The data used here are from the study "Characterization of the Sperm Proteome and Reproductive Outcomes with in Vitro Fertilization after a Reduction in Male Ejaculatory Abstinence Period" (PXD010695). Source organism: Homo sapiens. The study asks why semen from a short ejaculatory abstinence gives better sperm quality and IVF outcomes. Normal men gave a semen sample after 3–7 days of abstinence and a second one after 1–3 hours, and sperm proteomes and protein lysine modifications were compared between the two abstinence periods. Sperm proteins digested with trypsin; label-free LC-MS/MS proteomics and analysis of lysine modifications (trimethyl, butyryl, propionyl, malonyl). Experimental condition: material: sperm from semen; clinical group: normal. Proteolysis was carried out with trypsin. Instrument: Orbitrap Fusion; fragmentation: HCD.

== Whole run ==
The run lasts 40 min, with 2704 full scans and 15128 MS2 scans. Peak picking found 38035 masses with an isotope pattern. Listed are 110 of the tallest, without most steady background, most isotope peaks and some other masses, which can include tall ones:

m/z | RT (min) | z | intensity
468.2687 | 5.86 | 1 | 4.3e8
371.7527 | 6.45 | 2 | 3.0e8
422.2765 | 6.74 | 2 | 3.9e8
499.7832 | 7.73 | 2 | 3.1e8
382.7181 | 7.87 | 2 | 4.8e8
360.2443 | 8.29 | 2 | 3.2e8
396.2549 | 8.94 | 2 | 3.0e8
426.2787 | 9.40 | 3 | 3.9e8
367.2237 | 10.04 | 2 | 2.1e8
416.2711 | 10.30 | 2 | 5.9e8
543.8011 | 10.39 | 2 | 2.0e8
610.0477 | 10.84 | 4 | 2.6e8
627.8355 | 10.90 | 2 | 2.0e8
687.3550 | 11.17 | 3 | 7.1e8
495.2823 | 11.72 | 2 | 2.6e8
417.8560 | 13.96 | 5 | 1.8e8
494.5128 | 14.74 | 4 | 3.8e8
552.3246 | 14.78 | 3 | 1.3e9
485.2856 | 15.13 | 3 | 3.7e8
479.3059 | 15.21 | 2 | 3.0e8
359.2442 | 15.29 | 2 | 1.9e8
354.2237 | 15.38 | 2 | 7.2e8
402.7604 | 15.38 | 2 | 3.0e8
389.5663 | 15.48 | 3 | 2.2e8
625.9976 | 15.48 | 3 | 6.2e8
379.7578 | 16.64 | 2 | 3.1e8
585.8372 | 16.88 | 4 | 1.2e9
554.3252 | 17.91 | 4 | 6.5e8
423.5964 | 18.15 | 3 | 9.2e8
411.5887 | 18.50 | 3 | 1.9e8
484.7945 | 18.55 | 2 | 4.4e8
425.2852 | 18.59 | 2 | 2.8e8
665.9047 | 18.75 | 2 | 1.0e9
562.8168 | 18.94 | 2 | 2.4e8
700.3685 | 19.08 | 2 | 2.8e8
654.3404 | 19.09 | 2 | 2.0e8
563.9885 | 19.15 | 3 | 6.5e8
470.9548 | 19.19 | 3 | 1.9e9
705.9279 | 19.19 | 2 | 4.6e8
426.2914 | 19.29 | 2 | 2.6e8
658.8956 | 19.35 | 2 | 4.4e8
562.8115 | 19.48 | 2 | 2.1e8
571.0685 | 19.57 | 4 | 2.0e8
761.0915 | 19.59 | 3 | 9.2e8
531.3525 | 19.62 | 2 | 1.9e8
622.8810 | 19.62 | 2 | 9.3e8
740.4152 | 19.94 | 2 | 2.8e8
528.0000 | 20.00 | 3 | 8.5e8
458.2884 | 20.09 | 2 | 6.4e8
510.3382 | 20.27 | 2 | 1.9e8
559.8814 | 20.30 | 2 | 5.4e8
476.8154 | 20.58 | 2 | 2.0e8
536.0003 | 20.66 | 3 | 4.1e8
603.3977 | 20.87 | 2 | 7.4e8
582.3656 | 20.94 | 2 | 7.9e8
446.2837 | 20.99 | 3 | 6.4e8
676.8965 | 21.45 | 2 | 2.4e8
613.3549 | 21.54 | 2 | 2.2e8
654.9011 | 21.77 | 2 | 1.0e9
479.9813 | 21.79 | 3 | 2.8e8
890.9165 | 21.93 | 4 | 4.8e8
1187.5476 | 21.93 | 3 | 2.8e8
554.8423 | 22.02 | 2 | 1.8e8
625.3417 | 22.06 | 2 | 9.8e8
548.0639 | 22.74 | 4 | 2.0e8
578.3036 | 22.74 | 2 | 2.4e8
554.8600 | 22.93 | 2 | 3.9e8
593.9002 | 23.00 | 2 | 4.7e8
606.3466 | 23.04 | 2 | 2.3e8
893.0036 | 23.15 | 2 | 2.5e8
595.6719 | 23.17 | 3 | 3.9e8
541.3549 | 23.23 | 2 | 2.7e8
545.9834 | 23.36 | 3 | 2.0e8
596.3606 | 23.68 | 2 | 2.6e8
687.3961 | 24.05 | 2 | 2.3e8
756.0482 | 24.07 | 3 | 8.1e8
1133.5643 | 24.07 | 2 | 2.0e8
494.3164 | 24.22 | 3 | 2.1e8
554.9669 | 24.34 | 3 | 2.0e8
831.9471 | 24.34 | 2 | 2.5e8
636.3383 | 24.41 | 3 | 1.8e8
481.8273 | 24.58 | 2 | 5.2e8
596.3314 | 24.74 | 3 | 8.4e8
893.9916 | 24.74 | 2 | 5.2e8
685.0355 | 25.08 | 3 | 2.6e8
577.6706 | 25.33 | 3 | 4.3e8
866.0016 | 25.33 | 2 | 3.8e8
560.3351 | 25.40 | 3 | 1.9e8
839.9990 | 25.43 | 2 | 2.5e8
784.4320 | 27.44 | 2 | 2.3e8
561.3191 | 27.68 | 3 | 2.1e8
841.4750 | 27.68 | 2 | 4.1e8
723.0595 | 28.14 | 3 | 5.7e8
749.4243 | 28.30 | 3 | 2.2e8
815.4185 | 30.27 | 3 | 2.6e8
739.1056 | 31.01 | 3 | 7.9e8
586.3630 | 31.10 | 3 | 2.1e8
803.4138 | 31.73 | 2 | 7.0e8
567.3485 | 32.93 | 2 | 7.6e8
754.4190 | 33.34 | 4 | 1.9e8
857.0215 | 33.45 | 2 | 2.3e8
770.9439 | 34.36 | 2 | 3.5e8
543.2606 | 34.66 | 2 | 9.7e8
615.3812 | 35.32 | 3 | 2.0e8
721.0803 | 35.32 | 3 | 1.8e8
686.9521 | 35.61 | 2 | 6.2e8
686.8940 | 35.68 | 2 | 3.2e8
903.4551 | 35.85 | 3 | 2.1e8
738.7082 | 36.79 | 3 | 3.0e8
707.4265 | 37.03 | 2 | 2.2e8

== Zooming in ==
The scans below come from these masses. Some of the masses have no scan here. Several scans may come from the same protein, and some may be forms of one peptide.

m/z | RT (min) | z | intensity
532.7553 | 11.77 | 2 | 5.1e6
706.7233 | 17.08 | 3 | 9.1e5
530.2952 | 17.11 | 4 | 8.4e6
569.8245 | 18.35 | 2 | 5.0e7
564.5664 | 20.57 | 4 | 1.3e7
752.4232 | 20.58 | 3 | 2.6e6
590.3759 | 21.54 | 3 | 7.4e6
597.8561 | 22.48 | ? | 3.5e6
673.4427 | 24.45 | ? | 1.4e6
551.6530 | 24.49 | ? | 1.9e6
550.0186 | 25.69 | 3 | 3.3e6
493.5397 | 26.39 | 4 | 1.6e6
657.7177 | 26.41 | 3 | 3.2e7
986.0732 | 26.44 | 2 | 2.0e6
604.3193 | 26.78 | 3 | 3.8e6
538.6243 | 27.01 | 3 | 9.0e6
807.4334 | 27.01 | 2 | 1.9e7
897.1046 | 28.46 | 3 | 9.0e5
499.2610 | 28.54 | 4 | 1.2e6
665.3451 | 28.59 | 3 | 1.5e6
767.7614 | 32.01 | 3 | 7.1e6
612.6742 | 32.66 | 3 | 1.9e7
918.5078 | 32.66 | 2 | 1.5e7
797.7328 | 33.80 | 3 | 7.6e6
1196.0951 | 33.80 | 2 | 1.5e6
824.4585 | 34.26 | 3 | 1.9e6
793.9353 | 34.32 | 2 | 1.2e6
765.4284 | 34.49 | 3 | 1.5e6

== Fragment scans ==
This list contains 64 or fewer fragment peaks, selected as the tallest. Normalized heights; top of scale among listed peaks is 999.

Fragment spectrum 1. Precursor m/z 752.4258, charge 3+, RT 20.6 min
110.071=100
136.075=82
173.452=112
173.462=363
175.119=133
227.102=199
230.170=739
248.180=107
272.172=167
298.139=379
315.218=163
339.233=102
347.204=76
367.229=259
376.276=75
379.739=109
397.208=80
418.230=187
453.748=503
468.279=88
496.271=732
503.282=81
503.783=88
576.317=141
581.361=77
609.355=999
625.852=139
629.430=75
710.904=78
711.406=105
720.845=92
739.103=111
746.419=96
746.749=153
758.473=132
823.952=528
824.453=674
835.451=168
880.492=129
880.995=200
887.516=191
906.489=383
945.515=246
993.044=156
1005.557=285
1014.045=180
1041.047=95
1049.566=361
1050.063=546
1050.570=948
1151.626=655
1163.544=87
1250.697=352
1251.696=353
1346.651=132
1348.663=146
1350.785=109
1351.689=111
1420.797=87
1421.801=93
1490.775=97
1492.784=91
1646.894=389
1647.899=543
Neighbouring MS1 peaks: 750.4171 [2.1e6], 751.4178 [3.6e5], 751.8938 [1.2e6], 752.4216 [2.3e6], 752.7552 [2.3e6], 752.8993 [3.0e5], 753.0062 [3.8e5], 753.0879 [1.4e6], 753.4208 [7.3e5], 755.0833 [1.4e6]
Peptide: [TMT6plex]-HEIPEAVVTYEEK[TMT6plex]PR, probability 90%
Source protein: Dynein axonemal heavy chain 17 (DNAH17, Q9UFH2)
Ion assignments: 609.36 b3, 1050.57 y6, 230.17 cleaved tag, 496.27 b2, 824.45 y12 2+ iso1, 1151.63 y7, 1647.90 y12 iso1, 823.95 y12 2+, 453.75 b6 2+, 1646.89 y12, 906.49 b6, 298.14 int PEA, 1251.70 y8 iso1, 1250.70 y8, 1005.56 b7, 367.23 b1, 881.00 y13 2+ iso1, 227.10 int PE, 887.52 y5, 418.23 b5 2+, 835.45 b5, 272.17 y2, 315.22 y3 2+, 746.75 parent-NH3 3+, 576.32 y7 2+, 625.85 y8 2+, 175.12 y1, 758.47 y4, 880.49 y13 2+, 379.74 y4 2+, 711.41 y10 2+ iso1, 339.23 a1, 110.07 Imm-H, 746.42 parent-H2O 3+, 1421.80 y10 iso1, 503.78 b7 2+ iso1, 468.28 a2, 1420.80 y10, 136.08 Imm-Y, 503.28 b7 2+, 397.21 int PEAV, 710.90 y10 2+, 581.36 a3, 629.43 y3

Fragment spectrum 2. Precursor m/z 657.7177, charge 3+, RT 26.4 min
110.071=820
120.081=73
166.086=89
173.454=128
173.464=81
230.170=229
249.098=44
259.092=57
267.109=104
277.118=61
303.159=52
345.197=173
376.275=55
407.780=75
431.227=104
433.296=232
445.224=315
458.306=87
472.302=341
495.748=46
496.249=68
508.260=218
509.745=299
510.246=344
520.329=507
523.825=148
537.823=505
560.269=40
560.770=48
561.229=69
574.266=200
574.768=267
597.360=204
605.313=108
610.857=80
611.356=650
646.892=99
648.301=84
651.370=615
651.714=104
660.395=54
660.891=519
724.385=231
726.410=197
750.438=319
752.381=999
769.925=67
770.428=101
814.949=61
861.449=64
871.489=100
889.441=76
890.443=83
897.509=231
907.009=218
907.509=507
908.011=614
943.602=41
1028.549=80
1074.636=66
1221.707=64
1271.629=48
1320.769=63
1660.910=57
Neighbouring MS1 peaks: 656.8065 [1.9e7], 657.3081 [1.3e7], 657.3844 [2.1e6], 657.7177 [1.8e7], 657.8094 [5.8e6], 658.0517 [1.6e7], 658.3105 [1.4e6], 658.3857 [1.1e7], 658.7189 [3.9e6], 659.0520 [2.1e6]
Peptide: [TMT6plex]-LK[TMT6plex]NEMFVMSGK[TMT6plex], probability 99%
Source protein: Dynein axonemal heavy chain 17 (DNAH17, Q9UFH2)
Ion assignments: 611.36 b6 2+, 651.37 y4, 660.89 b7 2+, 520.33 y3, 537.82 b5 2+, 472.30 b4 2+, 750.44 y5, 433.30 y2, 897.51 y6, 230.17 cleaved tag, 726.41 b8 2+, 651.71 parent-H2O 3+, 770.43 b9 2+ iso1, 1028.55 y7, 407.78 b3 2+, 120.08 Imm-F, 769.93 b9 2+, 1074.64 b5, 1221.71 b6, 1320.77 b7, 814.95 y10 2+, 376.28 y1, 1271.63 y9, 943.60 b4

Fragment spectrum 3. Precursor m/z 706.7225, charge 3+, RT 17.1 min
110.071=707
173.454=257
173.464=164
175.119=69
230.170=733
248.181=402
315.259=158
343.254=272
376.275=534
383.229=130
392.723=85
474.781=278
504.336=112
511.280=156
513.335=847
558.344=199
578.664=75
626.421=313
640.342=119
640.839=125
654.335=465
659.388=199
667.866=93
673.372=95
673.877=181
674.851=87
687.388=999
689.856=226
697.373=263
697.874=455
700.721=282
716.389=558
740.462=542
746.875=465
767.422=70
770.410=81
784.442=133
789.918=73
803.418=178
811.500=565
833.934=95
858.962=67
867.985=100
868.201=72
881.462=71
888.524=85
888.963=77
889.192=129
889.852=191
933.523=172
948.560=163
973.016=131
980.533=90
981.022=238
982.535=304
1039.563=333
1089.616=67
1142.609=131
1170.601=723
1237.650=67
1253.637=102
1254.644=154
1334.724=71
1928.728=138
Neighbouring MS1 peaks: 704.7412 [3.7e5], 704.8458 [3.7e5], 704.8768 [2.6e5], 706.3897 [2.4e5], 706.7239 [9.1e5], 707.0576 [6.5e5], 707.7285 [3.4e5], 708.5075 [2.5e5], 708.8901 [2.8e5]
Peptide: [TMT6plex]-ITNEPPTGMHANLHK[TMT6plex], probability 99%
Source protein: Dynein axonemal heavy chain 17 (DNAH17, Q9UFH2) (or a close relative)
Ion assignments: 687.39 b4, 513.34 y2, 230.17 cleaved tag, 1170.60 b9, 110.07 Imm-H, 811.50 y5, 716.39 y11 2+, 740.46 y4, 376.28 y1, 746.88 b12 2+, 654.34 b10 2+, 1039.56 b8, 626.42 y3, 982.54 b7, 700.72 parent-H2O 3+, 474.78 y6 2+, 343.25 b1, 689.86 b11 2+, 558.34 b3, 803.42 b13 2+, 948.56 y6, 315.26 a1, 784.44 b5, 1142.61 a9, 667.87 y10 2+, 1334.72 y10, 767.42 b5-NH3

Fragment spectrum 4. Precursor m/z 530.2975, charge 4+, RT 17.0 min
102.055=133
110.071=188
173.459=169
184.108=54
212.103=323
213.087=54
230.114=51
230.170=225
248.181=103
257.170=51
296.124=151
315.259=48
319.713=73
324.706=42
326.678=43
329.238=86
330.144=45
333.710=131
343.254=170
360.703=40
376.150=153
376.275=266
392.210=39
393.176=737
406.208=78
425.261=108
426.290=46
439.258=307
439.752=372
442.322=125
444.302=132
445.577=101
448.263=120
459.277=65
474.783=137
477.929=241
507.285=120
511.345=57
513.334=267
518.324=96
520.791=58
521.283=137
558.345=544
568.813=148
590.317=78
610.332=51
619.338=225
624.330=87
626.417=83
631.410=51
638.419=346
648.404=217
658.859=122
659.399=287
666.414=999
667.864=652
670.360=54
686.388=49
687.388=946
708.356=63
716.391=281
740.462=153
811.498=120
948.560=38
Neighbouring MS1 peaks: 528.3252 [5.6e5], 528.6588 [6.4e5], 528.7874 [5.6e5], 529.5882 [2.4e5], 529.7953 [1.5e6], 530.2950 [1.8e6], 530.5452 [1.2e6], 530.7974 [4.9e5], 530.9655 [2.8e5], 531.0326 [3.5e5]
The same neutral mass as scan 3, at another charge and at about the same time. Shared peaks include that scan's y2, y3, y4, y5, y6, y6 2+, y10 2+ and y11 2+.
Peptide: [TMT6plex]-ITNEPPTGMHANLHK[TMT6plex], probability 90%
Source protein: Dynein axonemal heavy chain 17 (DNAH17, Q9UFH2) (or a close relative)
Ion assignments: 687.39 b4, 667.86 y10 2+, 558.35 b3, 716.39 y11 2+, 513.33 y2, 376.28 y1, 477.93 y11 3+, 230.17 cleaved tag, 619.34 y9 2+, 110.07 Imm-H, 343.25 b1, 740.46 y4, 568.81 y8 2+, 474.78 y6 2+, 102.06 Imm-E, 444.30 b2, 658.86 y10-H2O 2+, 811.50 y5, 445.58 y10 3+, 626.42 y3, 670.36 b4-NH3, 610.33 y9-H2O 2+, 257.17 y2 2+, 315.26 a1, 426.29 b2-H2O, 948.56 y6

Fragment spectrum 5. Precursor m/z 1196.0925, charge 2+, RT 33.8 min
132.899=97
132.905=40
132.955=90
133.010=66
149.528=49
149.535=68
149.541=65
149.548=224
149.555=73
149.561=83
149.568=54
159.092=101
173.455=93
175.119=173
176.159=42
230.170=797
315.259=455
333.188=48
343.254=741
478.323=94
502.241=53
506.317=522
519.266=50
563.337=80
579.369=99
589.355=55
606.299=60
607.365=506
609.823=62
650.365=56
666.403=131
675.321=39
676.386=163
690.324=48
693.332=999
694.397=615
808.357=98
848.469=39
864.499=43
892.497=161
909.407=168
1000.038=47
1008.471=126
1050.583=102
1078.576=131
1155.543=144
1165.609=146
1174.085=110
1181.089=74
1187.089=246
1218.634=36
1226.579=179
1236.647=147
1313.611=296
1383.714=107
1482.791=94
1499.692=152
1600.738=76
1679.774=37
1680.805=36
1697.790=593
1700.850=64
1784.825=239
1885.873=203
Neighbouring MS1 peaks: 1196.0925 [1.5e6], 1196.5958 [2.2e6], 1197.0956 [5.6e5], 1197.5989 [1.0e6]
Peptide: [TMT6plex]-IYTSPTWSAFVTDSSWSAR, probability 99%
Source protein: Galectin-3-binding protein (LGALS3BP, Q08380)
Ion assignments: 693.33 y6, 230.17 cleaved tag, 343.25 b1, 694.40 b4, 1697.79 y15, 506.32 b2, 607.37 b3, 315.26 a1, 1313.61 y12, 1187.09 parent-H2O 2+, 1784.83 y16, 1885.87 y17, 1226.58 y11, 175.12 y1, 909.41 y8, 676.39 b4-H2O, 892.50 b6, 1499.69 y13, 1236.65 b9, 1165.61 b8, 1155.54 y10, 1078.58 b7, 666.40 a4, 1008.47 y9, 1383.71 b10, 1050.58 a7, 159.09 Imm-W, 579.37 a3, 808.36 y7, 478.32 a2, 1482.79 b11, 1600.74 y14, 606.30 y5, 589.36 b3-H2O, 502.24 y4-NH3, 519.27 y4, 690.32 int PTWSAF, 333.19 y3, 864.50 a6, 675.32 y6-H2O, 1679.77 y15-H2O, 1218.63 b9-H2O

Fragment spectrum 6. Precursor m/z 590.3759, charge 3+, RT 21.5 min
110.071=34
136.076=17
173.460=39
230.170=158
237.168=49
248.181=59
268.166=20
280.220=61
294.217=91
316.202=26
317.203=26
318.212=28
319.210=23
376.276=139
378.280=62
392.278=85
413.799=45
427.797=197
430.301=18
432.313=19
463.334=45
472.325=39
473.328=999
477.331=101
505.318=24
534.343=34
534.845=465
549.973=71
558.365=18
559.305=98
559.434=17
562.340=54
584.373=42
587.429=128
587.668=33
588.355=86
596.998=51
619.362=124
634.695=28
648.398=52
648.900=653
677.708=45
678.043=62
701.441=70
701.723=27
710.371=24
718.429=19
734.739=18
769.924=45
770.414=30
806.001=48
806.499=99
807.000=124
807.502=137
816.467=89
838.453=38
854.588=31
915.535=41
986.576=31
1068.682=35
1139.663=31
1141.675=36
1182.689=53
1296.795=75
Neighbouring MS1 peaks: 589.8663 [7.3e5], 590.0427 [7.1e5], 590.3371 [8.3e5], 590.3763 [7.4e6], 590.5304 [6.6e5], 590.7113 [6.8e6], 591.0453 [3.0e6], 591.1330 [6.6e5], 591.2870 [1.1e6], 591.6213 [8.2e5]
Peptide: [TMT6plex]-K[TMT6plex]PVAVDLDPK[TMT6plex], probability 99%
Source protein: Dynein axonemal heavy chain 17 (DNAH17, Q9UFH2)
Ion assignments: 473.33 y2, 648.90 b8 2+, 534.85 b6 2+, 427.80 b4 2+, 230.17 cleaved tag, 376.28 y1, 587.43 b1, 477.33 b5 2+, 294.22 b1 2+, 816.47 y5, 588.36 y3, 392.28 b3 2+, 1296.80 b8, 701.44 y4, 1182.69 y9, 237.17 y2 2+, 584.37 parent-H2O 3+, 915.54 y6, 1068.68 b6, 986.58 y7, 854.59 b4, 268.17 int PVA, 559.43 a1

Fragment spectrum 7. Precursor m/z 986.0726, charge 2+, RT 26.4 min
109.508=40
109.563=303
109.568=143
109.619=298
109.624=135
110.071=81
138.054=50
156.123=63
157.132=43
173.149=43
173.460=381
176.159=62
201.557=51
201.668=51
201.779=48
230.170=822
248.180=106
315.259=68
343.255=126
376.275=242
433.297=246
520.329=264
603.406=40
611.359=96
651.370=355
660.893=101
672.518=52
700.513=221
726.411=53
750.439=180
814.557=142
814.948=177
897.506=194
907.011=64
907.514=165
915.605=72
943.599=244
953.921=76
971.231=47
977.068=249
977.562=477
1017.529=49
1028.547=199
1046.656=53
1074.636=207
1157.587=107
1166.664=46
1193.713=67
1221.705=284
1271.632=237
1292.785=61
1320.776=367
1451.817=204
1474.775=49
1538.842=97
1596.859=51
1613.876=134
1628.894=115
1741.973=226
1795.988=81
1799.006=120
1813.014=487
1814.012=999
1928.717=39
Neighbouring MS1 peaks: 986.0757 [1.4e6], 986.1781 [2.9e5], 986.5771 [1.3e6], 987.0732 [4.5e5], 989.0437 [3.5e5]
The same neutral mass as scan 2, in a different charge state and at about the same time. The peaks in common include that scan's y2, y3, y4, y5, y6, y7, y9 and y10 2+.
Peptide: [TMT6plex]-LK[TMT6plex]NEMFVMSGK[TMT6plex], probability 99%
Source protein: Dynein axonemal heavy chain 17 (DNAH17, Q9UFH2)
Ion assignments: 230.17 cleaved tag, 977.56 parent-NH3 2+, 1320.78 b7, 651.37 y4, 1221.71 b6, 520.33 y3, 977.07 parent-H2O 2+, 433.30 y2, 943.60 b4, 376.28 y1, 1271.63 y9, 700.51 b2, 1074.64 b5, 1451.82 b8, 1028.55 y7, 897.51 y6, 750.44 y5, 814.95 y10 2+, 814.56 b3, 343.26 b1, 1628.89 y10, 1157.59 y8, 660.89 b7 2+, 1538.84 b9, 611.36 b6 2+, 915.61 a4, 315.26 a1, 1193.71 a6, 1292.79 a7, 726.41 b8 2+, 672.52 a2

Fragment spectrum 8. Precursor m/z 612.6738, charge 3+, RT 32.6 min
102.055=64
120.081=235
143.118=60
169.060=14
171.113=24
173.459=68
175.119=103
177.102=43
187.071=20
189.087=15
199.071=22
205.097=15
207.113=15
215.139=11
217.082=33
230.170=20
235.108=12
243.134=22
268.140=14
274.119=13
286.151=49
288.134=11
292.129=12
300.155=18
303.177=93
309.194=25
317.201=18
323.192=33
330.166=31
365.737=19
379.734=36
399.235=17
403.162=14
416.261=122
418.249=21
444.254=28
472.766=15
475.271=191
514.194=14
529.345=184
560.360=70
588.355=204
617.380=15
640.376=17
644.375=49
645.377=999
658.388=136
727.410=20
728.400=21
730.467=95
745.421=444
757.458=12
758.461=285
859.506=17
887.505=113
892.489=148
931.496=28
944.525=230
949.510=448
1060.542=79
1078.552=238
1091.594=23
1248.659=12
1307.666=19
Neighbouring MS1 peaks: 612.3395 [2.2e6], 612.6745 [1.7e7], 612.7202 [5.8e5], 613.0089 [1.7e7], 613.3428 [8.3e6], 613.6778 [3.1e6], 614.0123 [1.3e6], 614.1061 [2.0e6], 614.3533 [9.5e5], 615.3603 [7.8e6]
Peptide: [TMT6plex]-STGIGIEGFSELIQR, probability 99%
Source protein: Polyunsaturated fatty acid lipoxygenase ALOX15B (ALOX15B, O15296)
Ion assignments: 645.38 b5, 949.51 y8, 745.42 y6, 758.46 b6, 1078.55 y9, 120.08 Imm-F, 944.53 b8, 588.36 b4, 475.27 b3, 529.35 y4, 892.49 y7, 658.39 y5, 416.26 y3, 887.51 b7, 175.12 y1, 730.47 a6, 303.18 y2, 1060.54 y9-H2O, 560.36 a4, 102.06 Imm-E, 143.12 int GI-CO, 286.15 y2-NH3, 177.10 int GF-CO, 217.08 int SE, 330.17 int SEL, 931.50 y8-H2O, 171.11 int GI, 1091.59 b9, 199.07 int SE-H2O, 243.13 int IE, 728.40 y6-NH3, 418.25 b2, 230.17 cleaved tag, 727.41 y6-H2O, 187.07 int EG, 1307.67 b11, 317.20 b1, 300.16 int GIE, 859.51 a7, 399.24 y3-NH3, 640.38 y5-H2O, 617.38 a5, 205.10 int GF, 189.09 int SE-CO, 207.11 int FS-CO, 169.06 int EG-H2O, 274.12 int GFS-H2O, 292.13 int GFS, 1248.66 y11, 235.11 int FS, 215.14 int IE-CO

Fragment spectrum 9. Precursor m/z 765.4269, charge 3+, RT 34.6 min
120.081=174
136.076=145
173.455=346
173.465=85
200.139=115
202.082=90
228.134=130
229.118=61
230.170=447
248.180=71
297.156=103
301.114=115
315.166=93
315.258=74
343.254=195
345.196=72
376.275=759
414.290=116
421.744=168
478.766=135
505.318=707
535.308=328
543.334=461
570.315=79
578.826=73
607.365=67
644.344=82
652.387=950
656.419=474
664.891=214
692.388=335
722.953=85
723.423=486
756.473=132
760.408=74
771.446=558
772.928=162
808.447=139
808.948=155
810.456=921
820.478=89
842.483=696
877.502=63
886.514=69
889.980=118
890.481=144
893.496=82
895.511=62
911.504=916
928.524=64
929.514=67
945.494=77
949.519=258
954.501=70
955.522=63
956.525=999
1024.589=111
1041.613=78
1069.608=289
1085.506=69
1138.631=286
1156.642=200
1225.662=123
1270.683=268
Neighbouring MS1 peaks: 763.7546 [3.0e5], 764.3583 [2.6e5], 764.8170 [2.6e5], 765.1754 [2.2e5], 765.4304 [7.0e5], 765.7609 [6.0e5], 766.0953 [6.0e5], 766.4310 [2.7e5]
Peptide: [TMT6plex]-IAELN[Deamidated]ANLSNLTSAFEK[TMT6plex], probability 99%
Source protein: Dynein axonemal heavy chain 17 (DNAH17, Q9UFH2)
Ion assignments: 956.53 b7, 652.39 y3, 810.46 y5, 911.50 y6, 376.28 y1, 505.32 y2, 842.48 b6, 771.45 b5, 723.42 y4, 656.42 b4, 543.33 b3, 230.17 cleaved tag, 1069.61 b8, 1138.63 y8, 1270.68 b10, 1156.64 b9, 343.25 b1, 120.08 Imm-F, 228.13 int NL, 1225.66 y9, 414.29 b2, 200.14 int NL-CO, 301.11 int N[Deamidated]AN, 1024.59 y7, 297.16 int NLS-H2O, 315.17 int NLS, 202.08 int SN, 893.50 y6-H2O, 1041.61 a8, 315.26 a1, 928.52 a7, 229.12 int LN[Deamidated]

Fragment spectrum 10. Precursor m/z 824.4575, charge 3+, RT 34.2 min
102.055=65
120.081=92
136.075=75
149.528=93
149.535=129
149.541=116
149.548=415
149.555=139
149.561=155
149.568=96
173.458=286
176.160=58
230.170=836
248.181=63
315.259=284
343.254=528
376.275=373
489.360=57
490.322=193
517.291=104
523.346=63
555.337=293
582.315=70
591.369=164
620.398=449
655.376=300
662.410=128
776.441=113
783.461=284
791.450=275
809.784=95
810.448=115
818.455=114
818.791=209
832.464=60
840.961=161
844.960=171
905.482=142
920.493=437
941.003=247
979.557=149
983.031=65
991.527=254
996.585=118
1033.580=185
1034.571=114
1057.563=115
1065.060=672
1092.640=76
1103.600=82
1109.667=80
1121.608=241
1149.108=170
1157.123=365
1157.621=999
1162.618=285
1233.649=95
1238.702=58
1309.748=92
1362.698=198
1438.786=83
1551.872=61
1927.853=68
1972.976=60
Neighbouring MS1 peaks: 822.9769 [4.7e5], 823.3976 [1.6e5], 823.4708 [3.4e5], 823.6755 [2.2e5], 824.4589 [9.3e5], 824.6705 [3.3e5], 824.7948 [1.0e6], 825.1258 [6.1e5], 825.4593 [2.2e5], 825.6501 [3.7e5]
Peptide: [TMT6plex]-IFTAEELEAEIGRYPFK[TMT6plex], probability 99%
Source protein: Heat shock 70 kDa protein 13 (HSPA13, P48723)
Ion assignments: 230.17 cleaved tag, 1065.06 y16 2+, 343.25 b1, 620.40 y3, 920.49 b6, 376.28 y1, 655.38 y9 2+, 555.34 y7 2+, 1162.62 b8, 315.26 a1, 783.46 y4, 791.45 b5, 991.53 y15 2+, 941.00 y14 2+, 818.79 parent-H2O 3+ iso1, 1362.70 b10, 490.32 b2, 1033.58 b7, 844.96 b13 2+, 591.37 b3, 840.96 y12 2+, 979.56 y6-NH3, 905.48 y13 2+, 662.41 b4, 996.59 y6, 818.46 parent-H2O 3+, 776.44 y11 2+, 1233.65 b9, 120.08 Imm-F, 1309.75 y9, 1438.79 y10, 1109.67 y7, 1092.64 y7-NH3, 136.08 Imm-Y, 102.06 Imm-E, 523.35 y2, 1551.87 y11, 1238.70 y8

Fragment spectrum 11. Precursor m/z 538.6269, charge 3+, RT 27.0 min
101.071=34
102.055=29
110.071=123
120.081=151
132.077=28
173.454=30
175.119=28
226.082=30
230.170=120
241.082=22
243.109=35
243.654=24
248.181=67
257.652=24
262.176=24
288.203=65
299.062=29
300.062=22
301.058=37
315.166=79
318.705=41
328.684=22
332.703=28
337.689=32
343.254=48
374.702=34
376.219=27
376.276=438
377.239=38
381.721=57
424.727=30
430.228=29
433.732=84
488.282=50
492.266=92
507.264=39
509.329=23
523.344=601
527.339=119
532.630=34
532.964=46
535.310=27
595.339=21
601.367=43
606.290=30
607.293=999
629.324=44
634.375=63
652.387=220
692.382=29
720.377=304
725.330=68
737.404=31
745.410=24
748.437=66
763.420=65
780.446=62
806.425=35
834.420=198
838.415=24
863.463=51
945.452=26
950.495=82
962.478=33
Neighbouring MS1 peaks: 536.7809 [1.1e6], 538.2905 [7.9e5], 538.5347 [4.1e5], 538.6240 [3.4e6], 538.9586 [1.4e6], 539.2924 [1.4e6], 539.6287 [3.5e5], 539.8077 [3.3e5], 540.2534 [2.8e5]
Peptide: [TMT6plex]-FDDINQEFK[TMT6plex], probability 99%
Source protein: Dynein axonemal heavy chain 17 (DNAH17, Q9UFH2)
Ion assignments: 607.29 b3, 523.34 y2, 376.28 y1, 720.38 b4, 652.39 y3, 834.42 b5, 120.08 Imm-F, 230.17 cleaved tag, 492.27 b2, 763.42 y4-NH3, 634.38 y3-H2O, 780.45 y4, 381.72 y4-H2O 2+, 377.24 b1, 243.11 int NQ, 806.43 a5, 101.07 Imm-Q, 962.48 b6, 692.38 a4, 102.06 Imm-E, 945.45 b6-NH3, 262.18 y2 2+

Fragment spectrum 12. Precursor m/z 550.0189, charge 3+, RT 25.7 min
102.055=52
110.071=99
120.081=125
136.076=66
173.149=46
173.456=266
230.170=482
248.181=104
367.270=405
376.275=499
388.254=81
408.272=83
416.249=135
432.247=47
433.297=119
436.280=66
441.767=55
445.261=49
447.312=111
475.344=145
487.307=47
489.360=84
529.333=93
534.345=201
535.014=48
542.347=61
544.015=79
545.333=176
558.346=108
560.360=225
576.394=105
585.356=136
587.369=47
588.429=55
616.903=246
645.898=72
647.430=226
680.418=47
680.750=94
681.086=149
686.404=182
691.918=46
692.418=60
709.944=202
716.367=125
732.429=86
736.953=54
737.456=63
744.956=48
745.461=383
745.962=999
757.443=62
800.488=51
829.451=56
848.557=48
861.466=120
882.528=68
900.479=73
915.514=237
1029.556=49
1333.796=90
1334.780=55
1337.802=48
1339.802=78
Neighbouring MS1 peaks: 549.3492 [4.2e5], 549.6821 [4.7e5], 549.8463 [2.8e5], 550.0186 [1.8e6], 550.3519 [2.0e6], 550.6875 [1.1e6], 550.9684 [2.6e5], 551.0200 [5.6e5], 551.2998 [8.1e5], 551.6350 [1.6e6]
Peptide: [TMT6plex]-WLGTLDK[TMT6plex]K[TMT6plex], probability 99%
Source protein: Dynein axonemal heavy chain 17 (DNAH17, Q9UFH2)
Ion assignments: 376.28 y1, 230.17 cleaved tag, 367.27 y2 2+, 616.90 y7 2+, 915.51 b6, 560.36 y6 2+, 416.25 b1, 529.33 b2, 388.25 a1, 544.02 parent-H2O 3+, 800.49 b5, 848.56 y3

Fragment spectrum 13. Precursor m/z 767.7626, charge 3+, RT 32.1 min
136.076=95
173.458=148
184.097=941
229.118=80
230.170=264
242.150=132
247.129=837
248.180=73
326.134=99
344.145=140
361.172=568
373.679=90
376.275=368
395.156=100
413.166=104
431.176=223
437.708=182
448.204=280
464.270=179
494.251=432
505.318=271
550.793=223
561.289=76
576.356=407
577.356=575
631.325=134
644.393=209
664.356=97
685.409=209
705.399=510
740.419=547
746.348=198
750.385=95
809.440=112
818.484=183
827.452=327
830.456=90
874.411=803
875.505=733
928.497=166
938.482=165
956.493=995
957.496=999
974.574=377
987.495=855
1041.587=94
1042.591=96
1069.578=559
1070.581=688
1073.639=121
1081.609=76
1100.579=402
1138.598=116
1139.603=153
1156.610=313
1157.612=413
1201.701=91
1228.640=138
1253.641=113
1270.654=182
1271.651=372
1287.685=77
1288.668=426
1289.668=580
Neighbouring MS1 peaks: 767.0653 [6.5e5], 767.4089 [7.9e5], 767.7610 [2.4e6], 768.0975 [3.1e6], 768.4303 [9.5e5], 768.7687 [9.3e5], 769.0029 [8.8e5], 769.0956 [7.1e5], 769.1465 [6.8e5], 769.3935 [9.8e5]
Peptide: [TMT6plex]-NESADQLIQVVGIEAEK[TMT6plex], probability 99%
Source protein: Dynein axonemal heavy chain 17 (DNAH17, Q9UFH2)
Ion assignments: 987.50 b7, 874.41 b6, 875.51 y6, 705.40 y4, 576.36 y3, 1100.58 b8, 974.57 y7, 376.28 y1, 505.32 y2, 230.17 cleaved tag, 746.35 b5, 818.48 y5, 1228.64 b9, 631.33 b4, 1073.64 y8, 1201.70 y9

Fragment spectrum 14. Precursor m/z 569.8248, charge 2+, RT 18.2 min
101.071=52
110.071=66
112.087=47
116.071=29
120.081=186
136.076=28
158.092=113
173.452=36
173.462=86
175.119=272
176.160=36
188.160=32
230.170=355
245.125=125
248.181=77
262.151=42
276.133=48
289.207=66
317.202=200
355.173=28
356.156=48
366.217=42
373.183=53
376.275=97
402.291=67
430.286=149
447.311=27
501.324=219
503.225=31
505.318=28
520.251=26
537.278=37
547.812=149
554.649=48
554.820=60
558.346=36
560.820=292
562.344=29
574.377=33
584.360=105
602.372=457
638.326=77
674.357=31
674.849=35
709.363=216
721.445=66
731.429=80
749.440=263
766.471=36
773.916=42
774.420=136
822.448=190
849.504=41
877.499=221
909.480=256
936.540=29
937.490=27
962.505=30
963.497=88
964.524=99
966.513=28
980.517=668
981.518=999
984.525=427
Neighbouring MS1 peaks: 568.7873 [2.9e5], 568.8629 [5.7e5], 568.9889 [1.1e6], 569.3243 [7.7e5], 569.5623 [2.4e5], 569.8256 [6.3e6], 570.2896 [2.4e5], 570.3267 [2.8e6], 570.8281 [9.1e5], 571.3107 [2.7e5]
Peptide: [TMT6plex]-SIATFQSR, probability 99%
Source protein: Polyunsaturated fatty acid lipoxygenase ALOX15B (ALOX15B, O15296)
Ion assignments: 602.37 b4, 230.17 cleaved tag, 560.82 parent-H2O 2+, 175.12 y1, 749.44 b5, 877.50 b6, 501.32 b3, 709.36 y6, 317.20 b1, 822.45 y7, 120.08 Imm-F, 430.29 b2, 245.13 y2-NH3, 158.09 y1-NH3, 584.36 b4-H2O, 964.52 b7, 731.43 b5-H2O, 638.33 y5, 402.29 a2, 289.21 a1, 721.45 a5, 373.18 y3-NH3, 101.07 Imm-Q, 276.13 int FQ, 112.09 Imm-R-NH3, 262.15 y2, 849.50 a6, 537.28 y4, 574.38 a4, 936.54 a7, 520.25 y4-NH3

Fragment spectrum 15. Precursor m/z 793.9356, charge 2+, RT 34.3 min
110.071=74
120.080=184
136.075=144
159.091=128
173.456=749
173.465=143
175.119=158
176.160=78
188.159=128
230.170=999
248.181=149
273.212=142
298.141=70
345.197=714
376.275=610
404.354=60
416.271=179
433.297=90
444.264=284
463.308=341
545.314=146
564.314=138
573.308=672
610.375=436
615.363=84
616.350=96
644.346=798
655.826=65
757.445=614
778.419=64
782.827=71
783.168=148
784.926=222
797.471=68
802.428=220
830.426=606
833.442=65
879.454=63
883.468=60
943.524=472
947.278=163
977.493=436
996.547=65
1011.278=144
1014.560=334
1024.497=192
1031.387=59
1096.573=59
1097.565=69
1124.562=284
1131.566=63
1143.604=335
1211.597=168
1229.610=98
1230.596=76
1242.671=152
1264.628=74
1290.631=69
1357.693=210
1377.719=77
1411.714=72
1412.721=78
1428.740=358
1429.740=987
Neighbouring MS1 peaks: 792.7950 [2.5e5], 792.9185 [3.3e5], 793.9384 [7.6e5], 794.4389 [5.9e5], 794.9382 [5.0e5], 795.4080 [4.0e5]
Peptide: [TMT6plex]-DVEAWFFSK[TMT6plex], probability 99%
Source protein: Keratin, type I cytoskeletal 15 (KRT15, P19012) (or a close relative), a common contaminant
Ion assignments: 230.17 cleaved tag, 644.35 b4, 345.20 b1, 573.31 b3, 757.45 y4, 376.28 y1, 830.43 b5, 943.52 y5, 610.38 y3, 977.49 b6, 463.31 y2, 1143.60 y7, 1014.56 y6, 444.26 b2, 1124.56 b7, 784.93 parent-H2O 2+, 802.43 a5, 120.08 Imm-F, 416.27 a2, 1211.60 b8, 1242.67 y8, 545.31 a3, 159.09 Imm-W, 616.35 a4, 996.55 y6-H2O, 1096.57 a7

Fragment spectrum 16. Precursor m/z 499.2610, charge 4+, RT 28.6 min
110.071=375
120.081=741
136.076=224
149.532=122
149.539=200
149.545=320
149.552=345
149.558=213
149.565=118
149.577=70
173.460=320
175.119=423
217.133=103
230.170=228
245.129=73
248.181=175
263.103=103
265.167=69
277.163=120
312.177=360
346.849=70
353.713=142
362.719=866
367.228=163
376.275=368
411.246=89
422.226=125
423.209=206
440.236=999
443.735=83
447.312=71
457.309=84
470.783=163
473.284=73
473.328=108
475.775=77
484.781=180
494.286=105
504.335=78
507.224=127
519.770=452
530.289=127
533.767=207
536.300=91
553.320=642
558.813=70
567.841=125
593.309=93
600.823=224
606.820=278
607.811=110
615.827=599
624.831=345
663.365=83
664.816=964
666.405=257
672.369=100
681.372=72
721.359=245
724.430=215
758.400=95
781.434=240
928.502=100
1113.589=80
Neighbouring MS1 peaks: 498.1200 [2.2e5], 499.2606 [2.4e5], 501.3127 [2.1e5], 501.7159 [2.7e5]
Peptide: [TMT6plex]-ARPST[Phospho]PFFDLLQHR, probability 50%; else [TMT6plex]-ARPS[Phospho]TPFFDLLQHR, probability 45%
These differ only in where the modification sits.
Source protein: Cilia- and flagella-associated protein 77 (CFAP77, Q6ZQR2)
Ion assignments for the leading candidate: 440.24 y3, 664.82 b9 2+, 362.72 b5-H3PO4 2+, 120.08 Imm-F, 553.32 y4, 615.83 b9-H3PO4 2+, 175.12 y1, 110.07 Imm-H, 312.18 y2, 666.41 y5, 721.36 b10 2+, 781.43 y6, 230.17 cleaved tag, 724.43 b5-H3PO4, 533.77 b7 2+, 423.21 y3-NH3, 484.78 b7-H3PO4 2+, 507.22 int PFFD, 422.23 y3-H2O, 277.16 y4 2+, 217.13 int PF-CO, 263.10 int FD, 672.37 b10-H3PO4 2+, 928.50 y7, 411.25 b6-H3PO4 2+, 457.31 b2, 245.13 int PF

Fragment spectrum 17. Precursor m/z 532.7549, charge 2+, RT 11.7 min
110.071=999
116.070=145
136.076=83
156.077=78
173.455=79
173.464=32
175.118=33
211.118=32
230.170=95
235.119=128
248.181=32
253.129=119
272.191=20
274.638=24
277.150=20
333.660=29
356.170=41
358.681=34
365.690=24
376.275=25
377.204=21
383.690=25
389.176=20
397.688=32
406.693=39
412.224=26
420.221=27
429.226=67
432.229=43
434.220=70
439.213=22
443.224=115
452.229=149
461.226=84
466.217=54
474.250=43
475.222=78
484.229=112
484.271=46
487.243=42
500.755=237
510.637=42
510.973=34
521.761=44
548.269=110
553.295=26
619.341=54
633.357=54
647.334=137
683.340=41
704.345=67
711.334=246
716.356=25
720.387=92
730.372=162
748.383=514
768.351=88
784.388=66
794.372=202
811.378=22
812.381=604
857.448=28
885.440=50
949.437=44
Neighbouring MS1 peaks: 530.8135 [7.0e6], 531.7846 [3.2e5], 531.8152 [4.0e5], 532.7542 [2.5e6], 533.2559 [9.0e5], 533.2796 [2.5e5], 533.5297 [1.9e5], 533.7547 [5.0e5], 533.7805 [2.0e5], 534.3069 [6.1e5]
Peptide: [TMT6plex]-M[Oxidation]GNYTHP, probability 99%
Source protein: Cilia- and flagella-associated protein 77 (CFAP77, Q6ZQR2)
Ion assignments: 110.07 Imm-H, 812.38 b5, 748.38 b5-CH4SO, 711.33 b4, 500.76 parent-CH4SO 2+, 794.37 b5-H2O, 116.07 y1, 647.33 b4-CH4SO, 235.12 y2-H2O, 253.13 y2, 548.27 b3, 230.17 cleaved tag, 136.08 Imm-Y, 475.22 b6 2+, 784.39 a5, 466.22 b6-H2O 2+, 885.44 b6-CH4SO, 484.27 b3-CH4SO, 949.44 b6, 683.34 a4, 377.20 b1

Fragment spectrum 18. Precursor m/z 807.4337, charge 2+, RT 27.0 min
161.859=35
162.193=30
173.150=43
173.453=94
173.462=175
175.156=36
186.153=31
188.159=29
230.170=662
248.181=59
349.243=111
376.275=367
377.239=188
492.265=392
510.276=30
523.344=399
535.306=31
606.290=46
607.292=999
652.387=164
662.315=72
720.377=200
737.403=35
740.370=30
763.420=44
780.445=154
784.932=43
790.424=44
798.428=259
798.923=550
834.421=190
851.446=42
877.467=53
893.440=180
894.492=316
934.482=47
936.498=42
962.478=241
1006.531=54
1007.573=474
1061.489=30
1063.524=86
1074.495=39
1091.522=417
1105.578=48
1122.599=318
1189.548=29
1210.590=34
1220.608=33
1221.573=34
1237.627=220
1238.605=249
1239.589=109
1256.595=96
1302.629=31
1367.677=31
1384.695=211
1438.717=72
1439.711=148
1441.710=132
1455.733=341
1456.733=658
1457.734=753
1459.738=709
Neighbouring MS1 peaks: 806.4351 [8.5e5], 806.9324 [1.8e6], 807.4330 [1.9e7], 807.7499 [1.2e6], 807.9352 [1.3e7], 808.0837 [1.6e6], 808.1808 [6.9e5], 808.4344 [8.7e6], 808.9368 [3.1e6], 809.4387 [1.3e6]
The same neutral mass as scan 11, in a different charge state and at about the same time. Shared peaks include that scan's b3, b4, b5, b6, y1, y2, y3 and y4.
Peptide: [TMT6plex]-FDDINQEFK[TMT6plex], probability 99%
Source protein: Dynein axonemal heavy chain 17 (DNAH17, Q9UFH2)
Ion assignments: 607.29 b3, 230.17 cleaved tag, 798.92 parent-NH3 2+, 1007.57 y6, 1091.52 b7, 523.34 y2, 492.27 b2, 376.28 y1, 1122.60 y7, 894.49 y5, 798.43 parent-H2O 2+, 962.48 b6, 1237.63 y8, 720.38 b4, 834.42 b5, 377.24 b1, 652.39 y3, 780.45 y4, 349.24 a1, 1063.52 a7, 877.47 y5-NH3, 1105.58 y7-NH3, 934.48 a6, 763.42 y4-NH3, 1074.50 b7-NH3, 1221.57 b8-NH3, 1220.61 y8-NH3

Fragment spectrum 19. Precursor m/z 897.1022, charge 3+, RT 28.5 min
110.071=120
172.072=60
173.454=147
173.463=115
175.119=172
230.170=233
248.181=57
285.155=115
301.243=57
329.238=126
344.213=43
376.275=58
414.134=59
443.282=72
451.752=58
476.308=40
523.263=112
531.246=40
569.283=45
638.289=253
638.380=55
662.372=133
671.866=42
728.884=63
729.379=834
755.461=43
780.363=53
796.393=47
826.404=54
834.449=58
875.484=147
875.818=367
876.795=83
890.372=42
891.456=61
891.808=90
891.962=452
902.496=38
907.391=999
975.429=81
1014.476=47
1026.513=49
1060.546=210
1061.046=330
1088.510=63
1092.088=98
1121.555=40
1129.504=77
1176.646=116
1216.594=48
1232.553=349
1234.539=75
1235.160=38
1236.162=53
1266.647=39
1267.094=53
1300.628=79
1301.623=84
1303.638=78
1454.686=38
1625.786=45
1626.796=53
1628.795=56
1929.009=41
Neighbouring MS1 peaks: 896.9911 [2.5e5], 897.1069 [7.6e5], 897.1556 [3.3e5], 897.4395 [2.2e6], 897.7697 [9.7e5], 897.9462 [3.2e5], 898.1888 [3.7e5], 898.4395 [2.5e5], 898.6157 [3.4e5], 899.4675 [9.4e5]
Peptide: [TMT6plex]-VFADC[Carbamidomethyl]K[TMT6plex]YDPLDPGDSNFDR, probability 99%
Source protein: Dynein axonemal heavy chain 17 (DNAH17, Q9UFH2)
Ion assignments: 907.39 y8, 729.38 b8 2+, 891.96 b11 2+, 1232.55 y11, 638.29 y5, 230.17 cleaved tag, 175.12 y1, 662.37 b4, 329.24 b1, 834.45 b10 2+, 301.24 a1, 1026.51 b14 2+, 1014.48 y15 2+, 890.37 y8-NH3, 671.87 b7 2+, 476.31 b2
Probably mixed in: [TMT6plex]-QVLGQM[Oxidation]VIDEELLGDGHSYSPR (3+), giving 755.46 b5, 902.50 b6, 975.43 y9, 1088.51 y10

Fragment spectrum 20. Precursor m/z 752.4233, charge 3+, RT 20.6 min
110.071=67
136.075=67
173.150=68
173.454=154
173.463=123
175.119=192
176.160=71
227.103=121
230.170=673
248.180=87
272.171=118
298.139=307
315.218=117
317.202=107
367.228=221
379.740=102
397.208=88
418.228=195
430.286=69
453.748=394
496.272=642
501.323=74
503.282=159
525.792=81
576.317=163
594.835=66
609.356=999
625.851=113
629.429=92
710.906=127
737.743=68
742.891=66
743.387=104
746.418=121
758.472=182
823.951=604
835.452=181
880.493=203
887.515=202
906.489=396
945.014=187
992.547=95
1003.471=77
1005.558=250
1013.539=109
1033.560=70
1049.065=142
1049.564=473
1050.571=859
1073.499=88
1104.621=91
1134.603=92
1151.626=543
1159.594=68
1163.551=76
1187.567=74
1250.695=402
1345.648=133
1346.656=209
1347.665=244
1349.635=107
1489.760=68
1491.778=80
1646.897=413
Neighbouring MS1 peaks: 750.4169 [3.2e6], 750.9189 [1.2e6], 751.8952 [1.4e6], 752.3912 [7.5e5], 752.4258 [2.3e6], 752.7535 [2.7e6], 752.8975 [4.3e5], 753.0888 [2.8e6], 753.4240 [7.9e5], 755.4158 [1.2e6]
The same precursor as scan 1 and at about the same time. Shared peaks include that scan's y7, y7 2+, y8, y8 2+, y10 2+, y12, y12 2+ and y13 2+.
Peptide: [TMT6plex]-HEIPEAVVTYEEK[TMT6plex]PR, probability 99%
Source protein: Dynein axonemal heavy chain 17 (DNAH17, Q9UFH2)
Ion assignments: 609.36 b3, 1050.57 y6, 230.17 cleaved tag, 496.27 b2, 823.95 y12 2+, 1151.63 y7, 1646.90 y12, 1250.70 y8, 906.49 b6, 453.75 b6 2+, 298.14 int PEA, 1005.56 b7, 367.23 b1, 880.49 y13 2+, 887.52 y5, 418.23 b5 2+, 175.12 y1, 945.01 y14 2+, 758.47 y4, 835.45 b5, 576.32 y7 2+, 503.28 b7 2+, 710.91 y10 2+, 746.42 parent-H2O 3+, 227.10 int PE, 272.17 y2, 315.22 y3 2+, 625.85 y8 2+, 379.74 y4 2+, 992.55 b13 2+, 629.43 y3, 1134.60 y7-NH3, 1104.62 b8, 397.21 int PEAV, 525.79 y6 2+, 1033.56 y6-NH3, 110.07 Imm-H, 136.08 Imm-Y

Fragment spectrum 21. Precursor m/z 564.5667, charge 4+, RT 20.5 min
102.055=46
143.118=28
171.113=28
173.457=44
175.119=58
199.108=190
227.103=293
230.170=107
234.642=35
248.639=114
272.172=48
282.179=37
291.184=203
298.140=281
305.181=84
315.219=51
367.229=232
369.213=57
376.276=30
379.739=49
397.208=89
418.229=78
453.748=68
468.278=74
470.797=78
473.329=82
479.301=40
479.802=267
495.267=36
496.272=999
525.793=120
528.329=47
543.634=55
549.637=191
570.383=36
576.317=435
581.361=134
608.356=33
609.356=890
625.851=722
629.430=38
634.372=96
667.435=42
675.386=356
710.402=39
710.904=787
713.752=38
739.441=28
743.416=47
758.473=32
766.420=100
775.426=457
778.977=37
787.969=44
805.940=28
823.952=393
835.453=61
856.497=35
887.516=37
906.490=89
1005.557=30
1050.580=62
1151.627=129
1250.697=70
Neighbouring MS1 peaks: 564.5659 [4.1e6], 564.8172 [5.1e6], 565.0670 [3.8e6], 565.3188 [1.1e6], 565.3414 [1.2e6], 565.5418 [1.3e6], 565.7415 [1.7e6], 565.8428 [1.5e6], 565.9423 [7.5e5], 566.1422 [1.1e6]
The same neutral mass as scan 20, at another charge and at about the same time. The peaks in common include that scan's y6, y6 2+, y7, y7 2+, y8, y8 2+, y10 2+ and y12 2+.
Peptide: [TMT6plex]-HEIPEAVVTYEEK[TMT6plex]PR, probability 99%
Source protein: Dynein axonemal heavy chain 17 (DNAH17, Q9UFH2)
Ion assignments: 496.27 b2, 609.36 b3, 710.90 y10 2+, 625.85 y8 2+, 775.43 y11 2+, 576.32 y7 2+, 823.95 y12 2+, 675.39 y9 2+, 227.10 int PE, 298.14 int PEA, 367.23 b1, 549.64 y12 3+, 199.11 int PE-CO, 581.36 a3, 1151.63 y7, 525.79 y6 2+, 248.64 b2 2+, 230.17 cleaved tag, 766.42 y11-H2O 2+, 397.21 int PEAV, 906.49 b6, 305.18 b3 2+, 418.23 b5 2+, 468.28 a2, 1250.70 y8, 453.75 b6 2+, 1050.58 y6, 835.45 b5, 175.12 y1, 315.22 y3 2+, 379.74 y4 2+, 272.17 y2, 102.06 Imm-E, 629.43 y3, 887.52 y5, 758.47 y4, 1005.56 b7, 143.12 int AV-CO, 171.11 int AV

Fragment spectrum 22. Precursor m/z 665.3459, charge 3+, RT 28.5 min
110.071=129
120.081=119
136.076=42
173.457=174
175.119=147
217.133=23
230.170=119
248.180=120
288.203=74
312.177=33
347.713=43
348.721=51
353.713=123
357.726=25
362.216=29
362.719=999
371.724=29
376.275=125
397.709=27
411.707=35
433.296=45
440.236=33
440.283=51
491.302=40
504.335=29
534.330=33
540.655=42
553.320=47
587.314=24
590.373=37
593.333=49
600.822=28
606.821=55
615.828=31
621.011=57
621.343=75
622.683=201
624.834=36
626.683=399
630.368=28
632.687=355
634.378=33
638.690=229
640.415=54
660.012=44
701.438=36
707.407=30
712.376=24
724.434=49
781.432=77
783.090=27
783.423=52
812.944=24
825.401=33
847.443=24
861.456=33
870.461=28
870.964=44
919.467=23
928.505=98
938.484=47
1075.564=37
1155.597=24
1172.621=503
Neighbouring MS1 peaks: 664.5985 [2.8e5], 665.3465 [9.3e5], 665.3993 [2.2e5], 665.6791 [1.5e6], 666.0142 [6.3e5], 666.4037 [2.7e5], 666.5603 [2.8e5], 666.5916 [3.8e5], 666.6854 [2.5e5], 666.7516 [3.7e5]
Peptide: [TMT6plex]-ARPST[Phospho]PFFDLLQHR, probability 80%; else [TMT6plex]-ARPS[Phospho]TPFFDLLQHR, probability 20%
These differ only in where the modification sits.
Source protein: Cilia- and flagella-associated protein 77 (CFAP77, Q6ZQR2)
Ion assignments for the leading candidate: 362.72 b5-H3PO4 2+, 1172.62 y9, 632.69 parent-H3PO4 3+, 175.12 y1, 110.07 Imm-H, 120.08 Imm-F, 230.17 cleaved tag, 928.51 y7, 781.43 y6, 440.28 b2-NH3, 724.43 b5-H3PO4, 553.32 y4, 1075.56 y8, 411.71 b5 2+, 440.24 y3, 312.18 y2, 615.83 b9-H3PO4 2+, 1155.60 y9-NH3, 919.47 b6

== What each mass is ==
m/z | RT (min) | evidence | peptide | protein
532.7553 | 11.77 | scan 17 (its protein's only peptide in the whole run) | [TMT6plex]-M[Oxidation]GNYTHP | CFAP77 (rests on one peptide)
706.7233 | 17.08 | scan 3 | [TMT6plex]-ITNEPPTGMHANLHK[TMT6plex] | DNAH17 (or a close relative)
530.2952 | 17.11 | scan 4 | [TMT6plex]-ITNEPPTGMHANLHK[TMT6plex] | DNAH17 (or a close relative)
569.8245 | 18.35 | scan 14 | [TMT6plex]-SIATFQSR | ALOX15B
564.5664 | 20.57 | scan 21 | [TMT6plex]-HEIPEAVVTYEEK[TMT6plex]PR | DNAH17
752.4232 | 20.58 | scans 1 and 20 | [TMT6plex]-HEIPEAVVTYEEK[TMT6plex]PR | DNAH17
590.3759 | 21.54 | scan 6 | [TMT6plex]-K[TMT6plex]PVAVDLDPK[TMT6plex] | DNAH17
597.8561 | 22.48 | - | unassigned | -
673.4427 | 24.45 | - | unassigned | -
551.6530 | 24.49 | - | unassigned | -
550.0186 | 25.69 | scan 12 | [TMT6plex]-WLGTLDK[TMT6plex]K[TMT6plex] | DNAH17
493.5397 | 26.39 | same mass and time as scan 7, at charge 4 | [TMT6plex]-LK[TMT6plex]NEMFVMSGK[TMT6plex] | DNAH17
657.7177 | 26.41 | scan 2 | [TMT6plex]-LK[TMT6plex]NEMFVMSGK[TMT6plex] | DNAH17
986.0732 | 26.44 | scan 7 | [TMT6plex]-LK[TMT6plex]NEMFVMSGK[TMT6plex] | DNAH17
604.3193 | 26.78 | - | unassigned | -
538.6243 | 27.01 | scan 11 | [TMT6plex]-FDDINQEFK[TMT6plex] | DNAH17
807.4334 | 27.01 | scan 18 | [TMT6plex]-FDDINQEFK[TMT6plex] | DNAH17
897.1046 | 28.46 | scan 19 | [TMT6plex]-VFADC[Carbamidomethyl]K[TMT6plex]YDPLDPGDSNFDR | DNAH17
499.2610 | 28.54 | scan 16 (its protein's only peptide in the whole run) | [TMT6plex]-ARPST[Phospho]PFFDLLQHR (site uncertain) | CFAP77 (rests on one peptide)
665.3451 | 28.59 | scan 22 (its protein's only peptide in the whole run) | [TMT6plex]-ARPST[Phospho]PFFDLLQHR (site uncertain) | CFAP77 (rests on one peptide)
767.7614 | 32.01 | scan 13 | [TMT6plex]-NESADQLIQVVGIEAEK[TMT6plex] | DNAH17
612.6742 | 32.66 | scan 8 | [TMT6plex]-STGIGIEGFSELIQR | ALOX15B
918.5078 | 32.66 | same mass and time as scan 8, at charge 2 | [TMT6plex]-STGIGIEGFSELIQR | ALOX15B
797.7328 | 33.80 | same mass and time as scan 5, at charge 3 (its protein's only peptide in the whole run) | [TMT6plex]-IYTSPTWSAFVTDSSWSAR | LGALS3BP (rests on one peptide)
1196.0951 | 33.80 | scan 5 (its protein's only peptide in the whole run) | [TMT6plex]-IYTSPTWSAFVTDSSWSAR | LGALS3BP (rests on one peptide)
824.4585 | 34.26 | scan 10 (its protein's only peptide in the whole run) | [TMT6plex]-IFTAEELEAEIGRYPFK[TMT6plex] | HSPA13 (rests on one peptide)
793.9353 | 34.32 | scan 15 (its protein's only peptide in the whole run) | [TMT6plex]-DVEAWFFSK[TMT6plex] | KRT15 (or a close relative), a contaminant (rests on one peptide)
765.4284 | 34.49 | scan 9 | [TMT6plex]-IAELN[Deamidated]ANLSNLTSAFEK[TMT6plex] | DNAH17

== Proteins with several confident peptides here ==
- Scans 1, 2, 3, 4, 6, 7, 9, 11, 12, 13, 18, 19, 20 and 21: 9 peptides of Dynein axonemal heavy chain 17 (DNAH17, Q9UFH2). These scans cover residues 145-155, 470-488, 1520-1528, 1670-1684, 2151-2160, 3077-3093, 3286-3302, 3943-3950 and 3990-4004 of its 4462 residues. 1 of the peptides could also come from a close relative.
- Scans 8 and 14: 2 peptides of Polyunsaturated fatty acid lipoxygenase ALOX15B (ALOX15B, O15296). These scans cover residues 430-444 and 636-643 of its 676 residues.
- Scans 16, 17 and 22: 2 peptides of Cilia- and flagella-associated protein 77 (CFAP77, Q6ZQR2). These scans cover residues 210-223 and 314-320 of its 320 residues.